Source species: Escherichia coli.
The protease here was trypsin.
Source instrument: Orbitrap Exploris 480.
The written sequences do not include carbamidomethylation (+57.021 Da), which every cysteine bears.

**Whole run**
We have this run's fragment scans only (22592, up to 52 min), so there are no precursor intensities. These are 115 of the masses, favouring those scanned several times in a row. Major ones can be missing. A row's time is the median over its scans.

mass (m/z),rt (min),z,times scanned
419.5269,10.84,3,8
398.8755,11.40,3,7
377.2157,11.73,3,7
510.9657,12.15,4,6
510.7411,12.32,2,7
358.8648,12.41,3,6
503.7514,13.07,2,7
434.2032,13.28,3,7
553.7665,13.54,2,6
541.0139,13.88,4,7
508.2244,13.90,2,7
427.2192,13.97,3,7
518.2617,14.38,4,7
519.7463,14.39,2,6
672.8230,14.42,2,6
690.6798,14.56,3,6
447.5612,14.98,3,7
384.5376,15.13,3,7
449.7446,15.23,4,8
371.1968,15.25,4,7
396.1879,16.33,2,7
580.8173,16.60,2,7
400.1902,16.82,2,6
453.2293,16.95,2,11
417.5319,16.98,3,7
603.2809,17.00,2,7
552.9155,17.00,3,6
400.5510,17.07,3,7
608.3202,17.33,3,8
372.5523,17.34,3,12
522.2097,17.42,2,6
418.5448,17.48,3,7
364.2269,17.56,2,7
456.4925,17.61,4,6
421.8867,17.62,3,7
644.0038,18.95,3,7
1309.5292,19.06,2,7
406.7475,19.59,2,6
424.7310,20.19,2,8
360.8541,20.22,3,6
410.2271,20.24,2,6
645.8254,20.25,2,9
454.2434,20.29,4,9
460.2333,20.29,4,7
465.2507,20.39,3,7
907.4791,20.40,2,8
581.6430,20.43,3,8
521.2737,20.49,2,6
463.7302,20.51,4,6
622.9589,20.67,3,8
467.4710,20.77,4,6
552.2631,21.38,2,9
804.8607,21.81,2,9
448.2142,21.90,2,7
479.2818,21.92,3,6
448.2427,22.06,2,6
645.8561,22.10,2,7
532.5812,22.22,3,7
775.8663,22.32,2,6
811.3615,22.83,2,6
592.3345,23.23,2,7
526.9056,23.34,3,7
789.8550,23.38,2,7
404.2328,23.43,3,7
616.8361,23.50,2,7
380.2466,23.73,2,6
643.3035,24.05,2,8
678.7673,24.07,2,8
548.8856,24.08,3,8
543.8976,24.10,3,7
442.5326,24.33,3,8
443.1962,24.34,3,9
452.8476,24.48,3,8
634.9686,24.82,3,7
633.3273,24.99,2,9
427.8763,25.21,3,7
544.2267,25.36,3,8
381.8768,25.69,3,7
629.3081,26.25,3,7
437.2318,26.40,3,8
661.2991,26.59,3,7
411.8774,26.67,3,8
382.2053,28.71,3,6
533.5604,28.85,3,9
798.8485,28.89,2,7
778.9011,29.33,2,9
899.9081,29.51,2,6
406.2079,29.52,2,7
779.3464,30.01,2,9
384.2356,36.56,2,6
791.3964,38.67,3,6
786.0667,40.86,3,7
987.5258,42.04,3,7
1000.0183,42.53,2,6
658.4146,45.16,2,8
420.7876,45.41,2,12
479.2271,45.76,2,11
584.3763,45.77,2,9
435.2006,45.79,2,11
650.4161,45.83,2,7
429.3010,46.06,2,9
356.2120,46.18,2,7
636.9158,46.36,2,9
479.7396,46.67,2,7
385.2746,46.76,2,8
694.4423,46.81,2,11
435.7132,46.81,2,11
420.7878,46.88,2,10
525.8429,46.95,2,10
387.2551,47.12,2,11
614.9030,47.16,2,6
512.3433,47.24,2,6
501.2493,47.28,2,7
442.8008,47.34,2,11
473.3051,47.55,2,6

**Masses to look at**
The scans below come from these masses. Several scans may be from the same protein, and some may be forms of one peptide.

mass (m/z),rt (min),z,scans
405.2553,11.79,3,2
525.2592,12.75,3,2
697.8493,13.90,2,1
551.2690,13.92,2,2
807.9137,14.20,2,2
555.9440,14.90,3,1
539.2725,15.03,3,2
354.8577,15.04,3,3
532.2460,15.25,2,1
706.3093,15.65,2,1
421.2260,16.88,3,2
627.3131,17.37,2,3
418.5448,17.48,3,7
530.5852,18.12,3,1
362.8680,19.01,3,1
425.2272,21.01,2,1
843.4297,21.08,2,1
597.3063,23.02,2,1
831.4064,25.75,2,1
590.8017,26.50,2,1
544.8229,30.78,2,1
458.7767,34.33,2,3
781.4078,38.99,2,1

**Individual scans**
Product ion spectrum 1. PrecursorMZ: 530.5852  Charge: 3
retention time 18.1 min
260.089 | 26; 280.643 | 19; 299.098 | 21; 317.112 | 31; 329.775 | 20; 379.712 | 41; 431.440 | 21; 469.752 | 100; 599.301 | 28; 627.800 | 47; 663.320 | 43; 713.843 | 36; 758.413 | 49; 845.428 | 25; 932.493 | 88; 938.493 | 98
Candidate sequences:
1. YTAGSGDPLEHESVK (0.90)
From: Phosphoglucosamine mutase (glmM, Q8X9L2)
Interpreted peaks:
260.089 | 26 internal-SGD; 280.643 | 19 ?; 299.098 | 21 ?; 317.112 | 31 ?; 329.775 | 20 ?; 379.712 | 41 ?; 431.440 | 21 ?; 469.752 | 100 y8^2; 599.301 | 28 ?; 627.800 | 47 y12^2; 663.320 | 43 y13^2; 713.843 | 36 y14^2; 758.413 | 49 ?; 845.428 | 25 ?; 932.493 | 88 ?; 938.493 | 98 y8

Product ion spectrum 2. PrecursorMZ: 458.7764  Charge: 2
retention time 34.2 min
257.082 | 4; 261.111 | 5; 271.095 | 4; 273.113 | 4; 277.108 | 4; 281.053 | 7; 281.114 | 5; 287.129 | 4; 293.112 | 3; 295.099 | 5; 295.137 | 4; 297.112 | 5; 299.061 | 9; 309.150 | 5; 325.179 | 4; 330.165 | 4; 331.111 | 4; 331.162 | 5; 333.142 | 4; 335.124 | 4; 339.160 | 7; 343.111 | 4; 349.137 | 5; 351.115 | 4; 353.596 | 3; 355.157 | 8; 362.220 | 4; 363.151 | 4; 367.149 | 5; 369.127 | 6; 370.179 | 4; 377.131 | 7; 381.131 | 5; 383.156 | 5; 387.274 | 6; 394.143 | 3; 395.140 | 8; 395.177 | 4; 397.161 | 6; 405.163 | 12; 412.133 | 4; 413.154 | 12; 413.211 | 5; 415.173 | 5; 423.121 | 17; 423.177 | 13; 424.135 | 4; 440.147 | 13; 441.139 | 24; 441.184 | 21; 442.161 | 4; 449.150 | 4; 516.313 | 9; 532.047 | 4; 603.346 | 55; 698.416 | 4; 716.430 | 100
Candidate sequences:
1. SILSELVR (0.75)
From: Large ribosomal subunit protein uL4 (rplD, P60725), if the peptide is right
Interpreted peaks:
257.082 | 4 ?; 261.111 | 5 ?; 271.095 | 4 ?; 273.113 | 4 ?; 277.108 | 4 ?; 281.053 | 7 ?; 281.114 | 5 ?; 287.129 | 4 ?; 293.112 | 3 ?; 295.099 | 5 ?; 295.137 | 4 ?; 297.112 | 5 ?; 299.061 | 9 ?; 309.150 | 5 ?; 325.179 | 4 ?; 330.165 | 4 internal-LSE; 331.111 | 4 ?; 331.162 | 5 ?; 333.142 | 4 ?; 335.124 | 4 ?; 339.160 | 7 ?; 343.111 | 4 ?; 349.137 | 5 ?; 351.115 | 4 ?; 353.596 | 3 ?; 355.157 | 8 ?; 362.220 | 4 ?; 363.151 | 4 ?; 367.149 | 5 ?; 369.127 | 6 ?; 370.179 | 4 ?; 377.131 | 7 ?; 381.131 | 5 ?; 383.156 | 5 ?; 387.274 | 6 y3; 394.143 | 3 ?; 395.140 | 8 ?; 395.177 | 4 ?; 397.161 | 6 ?; 405.163 | 12 ?; 412.133 | 4 ?; 413.154 | 12 ?; 413.211 | 5 ?; 415.173 | 5 ?; 423.121 | 17 ?; 423.177 | 13 ?; 424.135 | 4 ?; 440.147 | 13 ?; 441.139 | 24 ?; 441.184 | 21 ?; 442.161 | 4 ?; 449.150 | 4 ?; 516.313 | 9 y4; 532.047 | 4 ?; 603.346 | 55 y5; 698.416 | 4 y6-18; 716.430 | 100 y6

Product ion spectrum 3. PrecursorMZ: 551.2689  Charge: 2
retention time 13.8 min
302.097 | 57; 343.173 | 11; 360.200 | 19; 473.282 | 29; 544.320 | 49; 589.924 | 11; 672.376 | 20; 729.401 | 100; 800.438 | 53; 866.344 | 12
Candidate sequences:
1. DDAAGQAIANR (0.99)
From: Flagellin (fliC, P04949)
Interpreted peaks:
302.097 | 57 b3; 343.173 | 11 y3-17; 360.200 | 19 y3; 473.282 | 29 y4; 544.320 | 49 y5; 589.924 | 11 ?; 672.376 | 20 y6; 729.401 | 100 y7; 800.438 | 53 y8; 866.344 | 12 ?

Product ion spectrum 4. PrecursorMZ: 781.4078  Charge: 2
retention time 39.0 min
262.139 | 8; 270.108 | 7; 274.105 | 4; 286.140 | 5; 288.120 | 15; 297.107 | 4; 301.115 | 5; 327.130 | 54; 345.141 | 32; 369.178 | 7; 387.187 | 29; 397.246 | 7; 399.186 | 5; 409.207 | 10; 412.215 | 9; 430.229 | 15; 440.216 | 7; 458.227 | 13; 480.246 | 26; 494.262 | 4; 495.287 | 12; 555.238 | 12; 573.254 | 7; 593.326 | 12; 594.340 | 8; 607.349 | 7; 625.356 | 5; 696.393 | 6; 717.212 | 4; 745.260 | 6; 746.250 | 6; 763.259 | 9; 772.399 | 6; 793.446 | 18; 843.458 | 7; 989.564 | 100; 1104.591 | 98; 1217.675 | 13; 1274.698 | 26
Candidate sequences:
1. DATGIDPVSLIAFDK (0.99)
From: Large ribosomal subunit protein uL4 (rplD, P60725)
Interpreted peaks:
262.139 | 8 y2; 270.108 | 7 b3-18; 274.105 | 4 ?; 286.140 | 5 internal-GID; 288.120 | 15 b3; 297.107 | 4 ?; 301.115 | 5 ?; 327.130 | 54 b4-18; 345.141 | 32 b4; 369.178 | 7 ?; 387.187 | 29 internal-TGID; 397.246 | 7 internal-PVSL; 399.186 | 5 internal-DPVS; 409.207 | 10 y3; 412.215 | 9 ?; 430.229 | 15 a5; 440.216 | 7 b5-18; 458.227 | 13 b5; 480.246 | 26 y4; 494.262 | 4 ?; 495.287 | 12 y9^2; 555.238 | 12 b6-18; 573.254 | 7 b6; 593.326 | 12 y5; 594.340 | 8 ?; 607.349 | 7 ?; 625.356 | 5 ?; 696.393 | 6 ?; 717.212 | 4 ?; 745.260 | 6 ?; 746.250 | 6 ?; 763.259 | 9 ?; 772.399 | 6 prec-18^2; 793.446 | 18 y7; 843.458 | 7 ?; 989.564 | 100 y9; 1104.591 | 98 y10; 1217.675 | 13 y11; 1274.698 | 26 y12

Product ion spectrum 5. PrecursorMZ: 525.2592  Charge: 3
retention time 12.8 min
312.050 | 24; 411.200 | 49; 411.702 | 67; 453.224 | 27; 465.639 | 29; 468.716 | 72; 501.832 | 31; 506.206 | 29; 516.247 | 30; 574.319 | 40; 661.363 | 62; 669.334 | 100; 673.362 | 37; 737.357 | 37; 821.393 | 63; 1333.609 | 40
Candidate sequences: no reliable match

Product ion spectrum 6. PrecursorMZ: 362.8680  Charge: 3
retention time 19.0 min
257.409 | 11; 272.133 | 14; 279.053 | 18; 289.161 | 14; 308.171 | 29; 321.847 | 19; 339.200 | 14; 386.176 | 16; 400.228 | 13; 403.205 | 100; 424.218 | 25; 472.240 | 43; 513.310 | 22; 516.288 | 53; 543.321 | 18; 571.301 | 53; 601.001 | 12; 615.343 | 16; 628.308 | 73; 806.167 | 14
Candidate sequences:
1. KLDDVLNNR (0.99)
From: Aerobic C4-dicarboxylate transport protein (dctA, P0A830)
Interpreted peaks:
257.409 | 11 ?; 272.133 | 14 y2-17; 279.053 | 18 ?; 289.161 | 14 y2; 308.171 | 29 ?; 321.847 | 19 ?; 339.200 | 14 b3-18; 386.176 | 16 y3-17; 400.228 | 13 ?; 403.205 | 100 y3; 424.218 | 25 ?; 472.240 | 43 b4; 513.310 | 22 ?; 516.288 | 53 y4; 543.321 | 18 ?; 571.301 | 53 ?; 601.001 | 12 ?; 615.343 | 16 ?; 628.308 | 73 ?; 806.167 | 14 ?

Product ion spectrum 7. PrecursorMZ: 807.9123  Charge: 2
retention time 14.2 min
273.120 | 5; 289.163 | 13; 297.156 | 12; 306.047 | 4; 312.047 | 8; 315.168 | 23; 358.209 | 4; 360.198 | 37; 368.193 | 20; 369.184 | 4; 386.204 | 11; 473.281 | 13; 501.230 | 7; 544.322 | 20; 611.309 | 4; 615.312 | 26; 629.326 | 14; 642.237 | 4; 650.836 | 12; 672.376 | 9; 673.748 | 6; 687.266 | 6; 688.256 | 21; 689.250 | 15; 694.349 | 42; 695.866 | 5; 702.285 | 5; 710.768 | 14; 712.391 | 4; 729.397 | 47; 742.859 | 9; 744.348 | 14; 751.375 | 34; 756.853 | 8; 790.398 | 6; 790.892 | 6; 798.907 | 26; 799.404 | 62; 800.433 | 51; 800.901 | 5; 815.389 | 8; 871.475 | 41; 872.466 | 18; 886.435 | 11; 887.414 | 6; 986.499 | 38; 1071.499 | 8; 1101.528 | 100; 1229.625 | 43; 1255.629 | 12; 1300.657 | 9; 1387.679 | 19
Against scan 3, this peptide measures about 513.29 Da heavier. Recurring here: that scan's y3, y4, y5, y6, y7 and y8. Moved by the same mass: that scan's b3 to 815.389 (b8 here).
Candidate sequences:
1. INSAKDDAAGQAIANR (0.99)
From: Flagellin (fliC, P04949)
Interpreted peaks:
273.120 | 5 internal-NSA; 289.163 | 13 y2; 297.156 | 12 b3-18; 306.047 | 4 ?; 312.047 | 8 ?; 315.168 | 23 b3; 358.209 | 4 a4; 360.198 | 37 y3; 368.193 | 20 b4-18; 369.184 | 4 b4-17; 386.204 | 11 b4; 473.281 | 13 y4; 501.230 | 7 ?; 544.322 | 20 y5; 611.309 | 4 b6-18; 615.312 | 26 y12^2; 629.326 | 14 b6; 642.237 | 4 ?; 650.836 | 12 y13^2; 672.376 | 9 y6; 673.748 | 6 ?; 687.266 | 6 ?; 688.256 | 21 ?; 689.250 | 15 ?; 694.349 | 42 y14^2; 695.866 | 5 ?; 702.285 | 5 ?; 710.768 | 14 ?; 712.391 | 4 ?; 729.397 | 47 y7; 742.859 | 9 y15-17^2; 744.348 | 14 b7; 751.375 | 34 y15^2; 756.853 | 8 ?; 790.398 | 6 ?; 790.892 | 6 ?; 798.907 | 26 prec-18^2; 799.404 | 62 prec-17^2; 800.433 | 51 y8; 800.901 | 5 ?; 815.389 | 8 b8; 871.475 | 41 y9; 872.466 | 18 ?; 886.435 | 11 b9; 887.414 | 6 ?; 986.499 | 38 y10; 1071.499 | 8 b11; 1101.528 | 100 y11; 1229.625 | 43 y12; 1255.629 | 12 b13; 1300.657 | 9 y13; 1387.679 | 19 y14

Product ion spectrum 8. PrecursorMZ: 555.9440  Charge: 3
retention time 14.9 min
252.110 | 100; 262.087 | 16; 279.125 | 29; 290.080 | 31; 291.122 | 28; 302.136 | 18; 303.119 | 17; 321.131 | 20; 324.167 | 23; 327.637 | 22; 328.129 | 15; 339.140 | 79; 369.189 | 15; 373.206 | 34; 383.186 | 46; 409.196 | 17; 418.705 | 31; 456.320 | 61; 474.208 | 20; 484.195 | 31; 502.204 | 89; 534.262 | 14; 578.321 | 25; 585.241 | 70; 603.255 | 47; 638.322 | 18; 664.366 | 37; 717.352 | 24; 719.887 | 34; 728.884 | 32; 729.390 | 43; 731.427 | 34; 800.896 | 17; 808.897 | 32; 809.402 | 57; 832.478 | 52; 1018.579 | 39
Candidate sequences:
1. DRHVEQALNETPEK (0.70)
From: Glucans biosynthesis glucosyltransferase H (mdoH, P62518), if the peptide is right
Interpreted peaks:
252.110 | 100 ?; 262.087 | 16 ?; 279.125 | 29 ?; 290.080 | 31 ?; 291.122 | 28 ?; 302.136 | 18 ?; 303.119 | 17 ?; 321.131 | 20 ?; 324.167 | 23 ?; 327.637 | 22 ?; 328.129 | 15 ?; 339.140 | 79 ?; 369.189 | 15 ?; 373.206 | 34 y3; 383.186 | 46 b6^2; 409.196 | 17 b3; 418.705 | 31 b7^2; 456.320 | 61 ?; 474.208 | 20 ?; 484.195 | 31 ?; 502.204 | 89 ?; 534.262 | 14 ?; 578.321 | 25 ?; 585.241 | 70 ?; 603.255 | 47 ?; 638.322 | 18 ?; 664.366 | 37 ?; 717.352 | 24 y6; 719.887 | 34 ?; 728.884 | 32 ?; 729.390 | 43 ?; 731.427 | 34 ?; 800.896 | 17 ?; 808.897 | 32 ?; 809.402 | 57 ?; 832.478 | 52 ?; 1018.579 | 39 ?

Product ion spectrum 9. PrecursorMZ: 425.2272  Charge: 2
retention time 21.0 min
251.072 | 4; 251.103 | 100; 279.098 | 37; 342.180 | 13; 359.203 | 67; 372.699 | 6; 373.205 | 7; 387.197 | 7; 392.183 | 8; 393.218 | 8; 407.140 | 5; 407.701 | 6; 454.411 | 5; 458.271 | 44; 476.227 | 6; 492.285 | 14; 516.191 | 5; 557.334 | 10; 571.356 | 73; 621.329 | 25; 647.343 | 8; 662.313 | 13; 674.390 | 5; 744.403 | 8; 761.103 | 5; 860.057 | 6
Candidate sequences:
1. DYLVPSR (0.95)
From: Aspartate--tRNA ligase (aspS, Q8XCI7)
Interpreted peaks:
251.072 | 4 ?; 251.103 | 100 a2; 279.098 | 37 b2; 342.180 | 13 y3-17; 359.203 | 67 y3; 372.699 | 6 ?; 373.205 | 7 ?; 387.197 | 7 ?; 392.183 | 8 b3; 393.218 | 8 ?; 407.140 | 5 ?; 407.701 | 6 ?; 454.411 | 5 ?; 458.271 | 44 y4; 476.227 | 6 ?; 492.285 | 14 ?; 516.191 | 5 ?; 557.334 | 10 ?; 571.356 | 73 y5; 621.329 | 25 ?; 647.343 | 8 ?; 662.313 | 13 ?; 674.390 | 5 ?; 744.403 | 8 ?; 761.103 | 5 ?; 860.057 | 6 ?

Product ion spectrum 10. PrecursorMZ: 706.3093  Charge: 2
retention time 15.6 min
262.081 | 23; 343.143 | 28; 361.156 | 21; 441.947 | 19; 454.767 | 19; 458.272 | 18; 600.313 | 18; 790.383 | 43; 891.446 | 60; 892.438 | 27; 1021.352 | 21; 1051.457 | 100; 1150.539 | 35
Candidate sequences:
1. CTVCTTACPVSR (0.90)
From: Anaerobic glycerol-3-phosphate dehydrogenase subunit C (glpC, P0A997)
Interpreted peaks:
262.081 | 23 b2; 343.143 | 28 b3-18; 361.156 | 21 b3; 441.947 | 19 ?; 454.767 | 19 ?; 458.272 | 18 y4; 600.313 | 18 ?; 790.383 | 43 y7; 891.446 | 60 y8; 892.438 | 27 ?; 1021.352 | 21 ?; 1051.457 | 100 y9; 1150.539 | 35 y10

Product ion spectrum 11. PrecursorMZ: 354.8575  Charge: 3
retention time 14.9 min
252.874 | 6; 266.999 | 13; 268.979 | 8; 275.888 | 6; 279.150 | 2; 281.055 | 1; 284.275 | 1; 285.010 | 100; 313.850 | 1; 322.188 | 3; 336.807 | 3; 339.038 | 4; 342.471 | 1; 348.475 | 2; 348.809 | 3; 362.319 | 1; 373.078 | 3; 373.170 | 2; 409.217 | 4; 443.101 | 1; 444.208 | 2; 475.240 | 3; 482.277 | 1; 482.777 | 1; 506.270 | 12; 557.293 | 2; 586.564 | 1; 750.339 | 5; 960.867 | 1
Candidate sequences:
1. LAKEDPSFR (0.99)
From: Elongation factor G (fusA, P0A6N0)
Interpreted peaks:
252.874 | 6 ?; 266.999 | 13 ?; 268.979 | 8 ?; 275.888 | 6 ?; 279.150 | 2 b5^2; 281.055 | 1 ?; 284.275 | 1 ?; 285.010 | 100 ?; 313.850 | 1 ?; 322.188 | 3 y2; 336.807 | 3 ?; 339.038 | 4 ?; 342.471 | 1 ?; 348.475 | 2 ?; 348.809 | 3 ?; 362.319 | 1 ?; 373.078 | 3 ?; 373.170 | 2 ?; 409.217 | 4 y3; 443.101 | 1 ?; 444.208 | 2 ?; 475.240 | 3 y8^2; 482.277 | 1 ?; 482.777 | 1 ?; 506.270 | 12 y4; 557.293 | 2 b5; 586.564 | 1 ?; 750.339 | 5 y6; 960.867 | 1 ?

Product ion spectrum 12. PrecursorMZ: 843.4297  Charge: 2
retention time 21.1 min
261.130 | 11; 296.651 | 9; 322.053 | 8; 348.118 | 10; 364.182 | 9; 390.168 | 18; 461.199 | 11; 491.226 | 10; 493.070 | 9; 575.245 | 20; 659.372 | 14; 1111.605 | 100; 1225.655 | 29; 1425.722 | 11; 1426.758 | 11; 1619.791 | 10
Candidate sequences:
1. LM[Oxidation]EANPNAGIIQSSPK (0.90)
From: Glucans biosynthesis glucosyltransferase H (mdoH, P62518)
Interpreted peaks:
261.130 | 11 b2; 296.651 | 9 ?; 322.053 | 8 ?; 348.118 | 10 internal-M[Oxidation]EA; 364.182 | 9 ?; 390.168 | 18 b3; 461.199 | 11 b4; 491.226 | 10 ?; 493.070 | 9 ?; 575.245 | 20 b5; 659.372 | 14 y6; 1111.605 | 100 y11; 1225.655 | 29 y12; 1425.722 | 11 y14; 1426.758 | 11 ?; 1619.791 | 10 ?

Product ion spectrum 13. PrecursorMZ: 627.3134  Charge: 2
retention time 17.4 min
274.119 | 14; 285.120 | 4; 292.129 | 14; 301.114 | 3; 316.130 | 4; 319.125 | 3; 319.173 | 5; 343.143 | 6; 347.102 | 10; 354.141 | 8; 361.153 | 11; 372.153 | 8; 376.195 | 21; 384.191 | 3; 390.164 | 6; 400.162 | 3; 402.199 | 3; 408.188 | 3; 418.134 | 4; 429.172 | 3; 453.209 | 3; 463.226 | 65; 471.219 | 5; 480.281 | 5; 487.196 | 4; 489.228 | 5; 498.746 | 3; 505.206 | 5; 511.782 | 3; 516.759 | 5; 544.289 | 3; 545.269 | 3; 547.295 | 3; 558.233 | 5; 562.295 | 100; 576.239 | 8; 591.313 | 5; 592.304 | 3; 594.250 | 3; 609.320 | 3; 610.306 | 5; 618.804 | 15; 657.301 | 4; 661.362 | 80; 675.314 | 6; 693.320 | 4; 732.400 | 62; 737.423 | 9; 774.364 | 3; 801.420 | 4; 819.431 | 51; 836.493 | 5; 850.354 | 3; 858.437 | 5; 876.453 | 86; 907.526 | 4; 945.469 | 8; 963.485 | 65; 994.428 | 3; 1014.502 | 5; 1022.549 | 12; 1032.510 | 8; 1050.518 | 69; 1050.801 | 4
Candidate sequences:
1. CADAVKEYGIK (0.90)
From: Small ribosomal subunit protein uS11 (rpsK, P0A7S1)
Interpreted peaks:
274.119 | 14 ?; 285.120 | 4 ?; 292.129 | 14 ?; 301.114 | 3 ?; 316.130 | 4 ?; 319.125 | 3 ?; 319.173 | 5 ?; 343.143 | 6 ?; 347.102 | 10 b3; 354.141 | 8 ?; 361.153 | 11 ?; 372.153 | 8 ?; 376.195 | 21 ?; 384.191 | 3 ?; 390.164 | 6 ?; 400.162 | 3 ?; 402.199 | 3 ?; 408.188 | 3 ?; 418.134 | 4 b4; 429.172 | 3 ?; 453.209 | 3 ?; 463.226 | 65 ?; 471.219 | 5 ?; 480.281 | 5 y4; 487.196 | 4 ?; 489.228 | 5 ?; 498.746 | 3 ?; 505.206 | 5 ?; 511.782 | 3 y9^2; 516.759 | 5 ?; 544.289 | 3 ?; 545.269 | 3 ?; 547.295 | 3 y10^2; 558.233 | 5 ?; 562.295 | 100 ?; 576.239 | 8 ?; 591.313 | 5 y5-18; 592.304 | 3 y5-17; 594.250 | 3 ?; 609.320 | 3 y5; 610.306 | 5 ?; 618.804 | 15 prec-17^2; 657.301 | 4 ?; 661.362 | 80 ?; 675.314 | 6 ?; 693.320 | 4 ?; 732.400 | 62 ?; 737.423 | 9 y6; 774.364 | 3 ?; 801.420 | 4 ?; 819.431 | 51 ?; 836.493 | 5 y7; 850.354 | 3 ?; 858.437 | 5 ?; 876.453 | 86 ?; 907.526 | 4 y8; 945.469 | 8 ?; 963.485 | 65 ?; 994.428 | 3 b9; 1014.502 | 5 ?; 1022.549 | 12 y9; 1032.510 | 8 ?; 1050.518 | 69 ?; 1050.801 | 4 ?

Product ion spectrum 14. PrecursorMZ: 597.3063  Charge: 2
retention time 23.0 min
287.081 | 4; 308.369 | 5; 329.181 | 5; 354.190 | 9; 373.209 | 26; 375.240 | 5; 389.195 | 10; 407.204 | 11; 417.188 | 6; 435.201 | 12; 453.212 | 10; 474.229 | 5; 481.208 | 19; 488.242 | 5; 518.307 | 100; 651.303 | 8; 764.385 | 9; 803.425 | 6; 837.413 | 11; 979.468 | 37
Candidate sequences:
1. TISQLYDPEK (0.99)
From: Methionine--tRNA ligase (metG, Q8X7E7)
Interpreted peaks:
287.081 | 4 ?; 308.369 | 5 ?; 329.181 | 5 internal-ISQ; 354.190 | 9 ?; 373.209 | 26 y3; 375.240 | 5 ?; 389.195 | 10 ?; 407.204 | 11 ?; 417.188 | 6 ?; 435.201 | 12 ?; 453.212 | 10 ?; 474.229 | 5 ?; 481.208 | 19 ?; 488.242 | 5 y4; 518.307 | 100 ?; 651.303 | 8 y5; 764.385 | 9 y6; 803.425 | 6 ?; 837.413 | 11 ?; 979.468 | 37 y8

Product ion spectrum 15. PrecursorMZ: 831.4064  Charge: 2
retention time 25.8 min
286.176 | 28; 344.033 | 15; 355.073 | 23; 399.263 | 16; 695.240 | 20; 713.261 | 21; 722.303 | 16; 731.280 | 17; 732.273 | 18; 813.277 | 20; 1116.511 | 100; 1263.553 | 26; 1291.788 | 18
Candidate sequences:
1. TALIM[Oxidation]PICNEDVNR (0.60)
From: Glucans biosynthesis glucosyltransferase H (mdoH, P62518), if the peptide is right
Interpreted peaks:
286.176 | 28 b3; 344.033 | 15 ?; 355.073 | 23 ?; 399.263 | 16 b4; 695.240 | 20 ?; 713.261 | 21 ?; 722.303 | 16 ?; 731.280 | 17 ?; 732.273 | 18 ?; 813.277 | 20 ?; 1116.511 | 100 y9; 1263.553 | 26 y10; 1291.788 | 18 ?

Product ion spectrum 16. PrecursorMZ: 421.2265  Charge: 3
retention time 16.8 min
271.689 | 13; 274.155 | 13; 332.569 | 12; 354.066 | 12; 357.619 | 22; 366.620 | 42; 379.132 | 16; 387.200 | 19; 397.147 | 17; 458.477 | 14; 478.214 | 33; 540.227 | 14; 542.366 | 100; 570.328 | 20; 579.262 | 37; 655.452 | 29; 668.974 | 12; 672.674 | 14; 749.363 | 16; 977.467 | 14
Candidate sequences:
1. VGKDLGLTDESK (0.90)
From: Aspartate--tRNA ligase (aspS, Q8XCI7)
Interpreted peaks:
271.689 | 13 ?; 274.155 | 13 ?; 332.569 | 12 ?; 354.066 | 12 ?; 357.619 | 22 ?; 366.620 | 42 ?; 379.132 | 16 ?; 387.200 | 19 ?; 397.147 | 17 ?; 458.477 | 14 ?; 478.214 | 33 y4; 540.227 | 14 ?; 542.366 | 100 ?; 570.328 | 20 b6; 579.262 | 37 y5; 655.452 | 29 ?; 668.974 | 12 ?; 672.674 | 14 ?; 749.363 | 16 y7; 977.467 | 14 y9

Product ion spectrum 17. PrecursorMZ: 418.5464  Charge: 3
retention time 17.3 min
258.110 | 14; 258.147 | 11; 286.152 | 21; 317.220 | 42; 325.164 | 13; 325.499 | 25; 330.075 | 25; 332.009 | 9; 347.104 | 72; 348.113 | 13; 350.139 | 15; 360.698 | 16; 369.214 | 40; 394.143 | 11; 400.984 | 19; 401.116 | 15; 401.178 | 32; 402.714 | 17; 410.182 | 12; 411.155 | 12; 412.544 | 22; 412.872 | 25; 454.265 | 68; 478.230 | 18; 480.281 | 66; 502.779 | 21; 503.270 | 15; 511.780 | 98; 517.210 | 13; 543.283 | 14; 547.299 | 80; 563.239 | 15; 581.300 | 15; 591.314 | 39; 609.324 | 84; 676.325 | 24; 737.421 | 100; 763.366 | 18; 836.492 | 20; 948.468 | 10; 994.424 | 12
The same neutral mass as scan 13, in a different charge state and at about the same time. Shared peaks include scan 13's b3, b9, y4, y5, y6, y7, y9^2 and y10^2.
Candidate sequences:
1. CADAVKEYGIK (0.99)
From: Small ribosomal subunit protein uS11 (rpsK, P0A7S1)
Interpreted peaks:
258.110 | 14 internal-ADA; 258.147 | 11 internal-KE; 286.152 | 21 ?; 317.220 | 42 y3; 325.164 | 13 ?; 325.499 | 25 ?; 330.075 | 25 ?; 332.009 | 9 ?; 347.104 | 72 b3; 348.113 | 13 ?; 350.139 | 15 ?; 360.698 | 16 y6-17^2; 369.214 | 40 y6^2; 394.143 | 11 ?; 400.984 | 19 ?; 401.116 | 15 ?; 401.178 | 32 ?; 402.714 | 17 ?; 410.182 | 12 ?; 411.155 | 12 ?; 412.544 | 22 prec-18^3; 412.872 | 25 prec-17^3; 454.265 | 68 y8^2; 478.230 | 18 internal-KEYG; 480.281 | 66 y4; 502.779 | 21 y9-18^2; 503.270 | 15 y9-17^2; 511.780 | 98 y9^2; 517.210 | 13 b5; 543.283 | 14 ?; 547.299 | 80 y10^2; 563.239 | 15 ?; 581.300 | 15 ?; 591.314 | 39 y5-18; 609.324 | 84 y5; 676.325 | 24 ?; 737.421 | 100 y6; 763.366 | 18 ?; 836.492 | 20 y7; 948.468 | 10 ?; 994.424 | 12 b9

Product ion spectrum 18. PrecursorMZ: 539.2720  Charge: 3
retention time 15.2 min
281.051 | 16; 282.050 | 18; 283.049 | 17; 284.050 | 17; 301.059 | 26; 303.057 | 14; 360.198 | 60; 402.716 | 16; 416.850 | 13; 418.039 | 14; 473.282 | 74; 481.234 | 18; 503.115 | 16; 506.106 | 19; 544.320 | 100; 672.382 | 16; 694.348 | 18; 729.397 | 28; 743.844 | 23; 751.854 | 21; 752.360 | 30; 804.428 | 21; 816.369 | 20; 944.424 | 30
Against scan 7, this peptide measures about 0.98 Da heavier. The peaks in common include that scan's y3, y4, y5, y6, y7 and y14^2. Shifted by that mass, divided by the ion's charge: scan 7's b8 to 816.369, y15^2 to 751.854.
Candidate sequences:
1. IN[Deamidated]SAKDDAAGQAIANR (0.98)
From: Flagellin (fliC, P04949)
Interpreted peaks:
281.051 | 16 ?; 282.050 | 18 ?; 283.049 | 17 ?; 284.050 | 17 ?; 301.059 | 26 ?; 303.057 | 14 ?; 360.198 | 60 y3; 402.716 | 16 ?; 416.850 | 13 ?; 418.039 | 14 ?; 473.282 | 74 y4; 481.234 | 18 ?; 503.115 | 16 ?; 506.106 | 19 ?; 544.320 | 100 y5; 672.382 | 16 y6; 694.348 | 18 y14^2; 729.397 | 28 y7; 743.844 | 23 ?; 751.854 | 21 y15^2; 752.360 | 30 y15^2 isotope; 804.428 | 21 ?; 816.369 | 20 b8; 944.424 | 30 b10

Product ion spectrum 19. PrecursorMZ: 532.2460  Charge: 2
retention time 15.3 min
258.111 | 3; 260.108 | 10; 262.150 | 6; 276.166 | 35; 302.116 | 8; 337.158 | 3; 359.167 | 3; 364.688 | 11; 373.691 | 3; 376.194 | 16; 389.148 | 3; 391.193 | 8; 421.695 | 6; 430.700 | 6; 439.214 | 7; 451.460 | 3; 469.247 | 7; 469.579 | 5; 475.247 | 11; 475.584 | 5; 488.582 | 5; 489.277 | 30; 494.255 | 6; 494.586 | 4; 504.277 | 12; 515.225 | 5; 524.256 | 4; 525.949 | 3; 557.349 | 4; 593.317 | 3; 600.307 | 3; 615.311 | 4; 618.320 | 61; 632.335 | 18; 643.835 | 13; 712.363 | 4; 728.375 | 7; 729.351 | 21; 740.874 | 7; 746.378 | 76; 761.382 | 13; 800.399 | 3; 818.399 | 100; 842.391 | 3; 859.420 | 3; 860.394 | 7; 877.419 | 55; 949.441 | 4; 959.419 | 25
Candidate sequences:
1. NMGEQIDTR (0.99)
From: Inner membrane protein YbhL (ybhL, P0AAC4)
Interpreted peaks:
258.111 | 3 ?; 260.108 | 10 ?; 262.150 | 6 ?; 276.166 | 35 y2; 302.116 | 8 ?; 337.158 | 3 ?; 359.167 | 3 ?; 364.688 | 11 ?; 373.691 | 3 ?; 376.194 | 16 ?; 389.148 | 3 ?; 391.193 | 8 y3; 421.695 | 6 ?; 430.700 | 6 ?; 439.214 | 7 ?; 451.460 | 3 ?; 469.247 | 7 ?; 469.579 | 5 ?; 475.247 | 11 ?; 475.584 | 5 ?; 488.582 | 5 ?; 489.277 | 30 ?; 494.255 | 6 ?; 494.586 | 4 ?; 504.277 | 12 y4; 515.225 | 5 ?; 524.256 | 4 ?; 525.949 | 3 ?; 557.349 | 4 ?; 593.317 | 3 ?; 600.307 | 3 ?; 615.311 | 4 y5-17; 618.320 | 61 ?; 632.335 | 18 y5; 643.835 | 13 ?; 712.363 | 4 ?; 728.375 | 7 ?; 729.351 | 21 ?; 740.874 | 7 ?; 746.378 | 76 ?; 761.382 | 13 y6; 800.399 | 3 ?; 818.399 | 100 y7; 842.391 | 3 ?; 859.420 | 3 ?; 860.394 | 7 ?; 877.419 | 55 ?; 949.441 | 4 y8; 959.419 | 25 ?

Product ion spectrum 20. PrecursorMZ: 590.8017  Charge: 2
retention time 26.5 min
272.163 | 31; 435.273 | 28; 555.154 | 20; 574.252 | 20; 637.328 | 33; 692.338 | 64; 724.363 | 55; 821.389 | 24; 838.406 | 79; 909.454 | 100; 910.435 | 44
Candidate sequences:
1. TGLANSSDFLR (0.99)
From: Methyl-accepting chemotaxis protein III (trg, P05704)
Interpreted peaks:
272.163 | 31 b3; 435.273 | 28 y3; 555.154 | 20 ?; 574.252 | 20 ?; 637.328 | 33 y5; 692.338 | 64 ?; 724.363 | 55 y6; 821.389 | 24 y7-17; 838.406 | 79 y7; 909.454 | 100 y8; 910.435 | 44 ?

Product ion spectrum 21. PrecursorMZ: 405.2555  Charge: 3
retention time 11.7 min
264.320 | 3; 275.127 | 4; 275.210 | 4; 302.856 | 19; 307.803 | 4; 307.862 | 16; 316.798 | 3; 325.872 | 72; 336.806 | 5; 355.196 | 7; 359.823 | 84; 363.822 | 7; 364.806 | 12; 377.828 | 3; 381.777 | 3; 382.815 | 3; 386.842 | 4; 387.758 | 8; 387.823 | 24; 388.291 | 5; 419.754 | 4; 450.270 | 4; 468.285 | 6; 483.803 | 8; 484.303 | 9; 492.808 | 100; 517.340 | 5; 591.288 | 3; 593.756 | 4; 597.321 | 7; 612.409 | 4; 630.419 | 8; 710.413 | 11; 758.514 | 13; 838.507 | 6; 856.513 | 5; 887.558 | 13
Candidate sequences:
1. TKPEKLELKK (0.99)
From: Large ribosomal subunit protein bL33 (rpmG, P0A7P1)
Interpreted peaks:
264.320 | 3 ?; 275.127 | 4 ?; 275.210 | 4 y2; 302.856 | 19 ?; 307.803 | 4 ?; 307.862 | 16 ?; 316.798 | 3 ?; 325.872 | 72 ?; 336.806 | 5 ?; 355.196 | 7 internal-KPE; 359.823 | 84 ?; 363.822 | 7 ?; 364.806 | 12 ?; 377.828 | 3 ?; 381.777 | 3 ?; 382.815 | 3 ?; 386.842 | 4 ?; 387.758 | 8 ?; 387.823 | 24 ?; 388.291 | 5 y3; 419.754 | 4 ?; 450.270 | 4 ?; 468.285 | 6 internal-PEKL; 483.803 | 8 y8-18^2; 484.303 | 9 y8-18^2 isotope; 492.808 | 100 y8^2; 517.340 | 5 y4; 591.288 | 3 ?; 593.756 | 4 ?; 597.321 | 7 internal-PEKLE; 612.409 | 4 y5-18; 630.419 | 8 y5; 710.413 | 11 internal-PEKLEL; 758.514 | 13 y6; 838.507 | 6 ?; 856.513 | 5 ?; 887.558 | 13 y7

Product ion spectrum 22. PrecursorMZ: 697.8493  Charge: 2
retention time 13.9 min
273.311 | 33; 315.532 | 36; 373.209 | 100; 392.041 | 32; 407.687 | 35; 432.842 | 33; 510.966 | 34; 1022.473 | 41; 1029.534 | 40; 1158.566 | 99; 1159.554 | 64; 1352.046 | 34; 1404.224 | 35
Candidate sequences:
1. HVEQALNETPEK (0.90)
From: Glucans biosynthesis glucosyltransferase H (mdoH, P62518)
Interpreted peaks:
273.311 | 33 ?; 315.532 | 36 ?; 373.209 | 100 y3; 392.041 | 32 ?; 407.687 | 35 ?; 432.842 | 33 ?; 510.966 | 34 ?; 1022.473 | 41 b9; 1029.534 | 40 y9; 1158.566 | 99 y10; 1159.554 | 64 ?; 1352.046 | 34 ?; 1404.224 | 35 ?

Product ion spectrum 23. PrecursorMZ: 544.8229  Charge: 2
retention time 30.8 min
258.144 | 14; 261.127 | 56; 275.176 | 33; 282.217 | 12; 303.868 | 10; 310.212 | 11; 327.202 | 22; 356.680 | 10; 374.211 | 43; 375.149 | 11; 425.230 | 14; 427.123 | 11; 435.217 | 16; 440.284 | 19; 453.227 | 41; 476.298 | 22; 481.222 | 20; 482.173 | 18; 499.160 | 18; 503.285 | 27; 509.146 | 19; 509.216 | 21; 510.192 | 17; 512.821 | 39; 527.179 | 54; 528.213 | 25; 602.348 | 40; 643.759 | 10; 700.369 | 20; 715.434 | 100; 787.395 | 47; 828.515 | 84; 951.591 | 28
Candidate sequences:
1. M[Oxidation]LILVNIEK (0.99)
From: Chemotaxis protein CheW (cheW, P0A966)
Interpreted peaks:
258.144 | 14 y2-18; 261.127 | 56 b2; 275.176 | 33 ?; 282.217 | 12 ?; 303.868 | 10 ?; 310.212 | 11 b3-64; 327.202 | 22 internal-LVN; 356.680 | 10 ?; 374.211 | 43 b3; 375.149 | 11 ?; 425.230 | 14 ?; 427.123 | 11 ?; 435.217 | 16 ?; 440.284 | 19 internal-ILVN; 453.227 | 41 ?; 476.298 | 22 ?; 481.222 | 20 ?; 482.173 | 18 ?; 499.160 | 18 ?; 503.285 | 27 y4; 509.146 | 19 ?; 509.216 | 21 ?; 510.192 | 17 ?; 512.821 | 39 prec-64^2; 527.179 | 54 ?; 528.213 | 25 ?; 602.348 | 40 y5; 643.759 | 10 ?; 700.369 | 20 ?; 715.434 | 100 y6; 787.395 | 47 ?; 828.515 | 84 y7; 951.591 | 28 ?

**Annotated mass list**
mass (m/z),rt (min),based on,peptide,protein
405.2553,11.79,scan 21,TKPEKLELKK,rpmG
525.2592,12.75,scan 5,not assigned,-
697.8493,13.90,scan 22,HVEQALNETPEK,mdoH
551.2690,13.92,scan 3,DDAAGQAIANR,fliC
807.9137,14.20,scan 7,INSAKDDAAGQAIANR,fliC
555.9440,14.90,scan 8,DRHVEQALNETPEK (uncertain),"mdoH, if the peptide is right"
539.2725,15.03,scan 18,IN[Deamidated]SAKDDAAGQAIANR,fliC
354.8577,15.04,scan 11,LAKEDPSFR,fusA
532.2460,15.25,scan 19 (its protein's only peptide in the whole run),NMGEQIDTR,ybhL (rests on one peptide)
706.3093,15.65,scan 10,CTVCTTACPVSR,glpC
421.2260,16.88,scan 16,VGKDLGLTDESK,aspS
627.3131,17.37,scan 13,CADAVKEYGIK,rpsK
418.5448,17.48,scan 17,CADAVKEYGIK,rpsK
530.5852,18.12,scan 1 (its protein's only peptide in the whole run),YTAGSGDPLEHESVK,glmM (rests on one peptide)
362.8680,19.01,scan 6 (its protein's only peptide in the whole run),KLDDVLNNR,dctA (rests on one peptide)
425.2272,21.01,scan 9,DYLVPSR,aspS
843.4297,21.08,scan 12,LM[Oxidation]EANPNAGIIQSSPK,mdoH
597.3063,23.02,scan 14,TISQLYDPEK,metG
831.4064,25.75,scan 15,TALIM[Oxidation]PICNEDVNR (uncertain),"mdoH, if the peptide is right"
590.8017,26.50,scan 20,TGLANSSDFLR,trg
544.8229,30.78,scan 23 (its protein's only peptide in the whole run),M[Oxidation]LILVNIEK,cheW (rests on one peptide)
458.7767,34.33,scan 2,SILSELVR (uncertain),"rplD, if the peptide is right"
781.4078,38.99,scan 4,DATGIDPVSLIAFDK,rplD

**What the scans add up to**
- Scans 3, 7 and 18: 2 peptides of Flagellin (fliC, P04949). These scans cover residues 38-53 of its 498 residues.
- Scans 9 and 16: 2 peptides of Aspartate--tRNA ligase (aspS, Q8XCI7). These scans cover residues 175-181 and 413-424 of its 590 residues.
- Scans 12 and 22: 2 peptides of Glucans biosynthesis glucosyltransferase H (mdoH, P62518). These scans cover residues 362-377 and 781-792 of its 847 residues. Scans 8 and 15 may belong here too.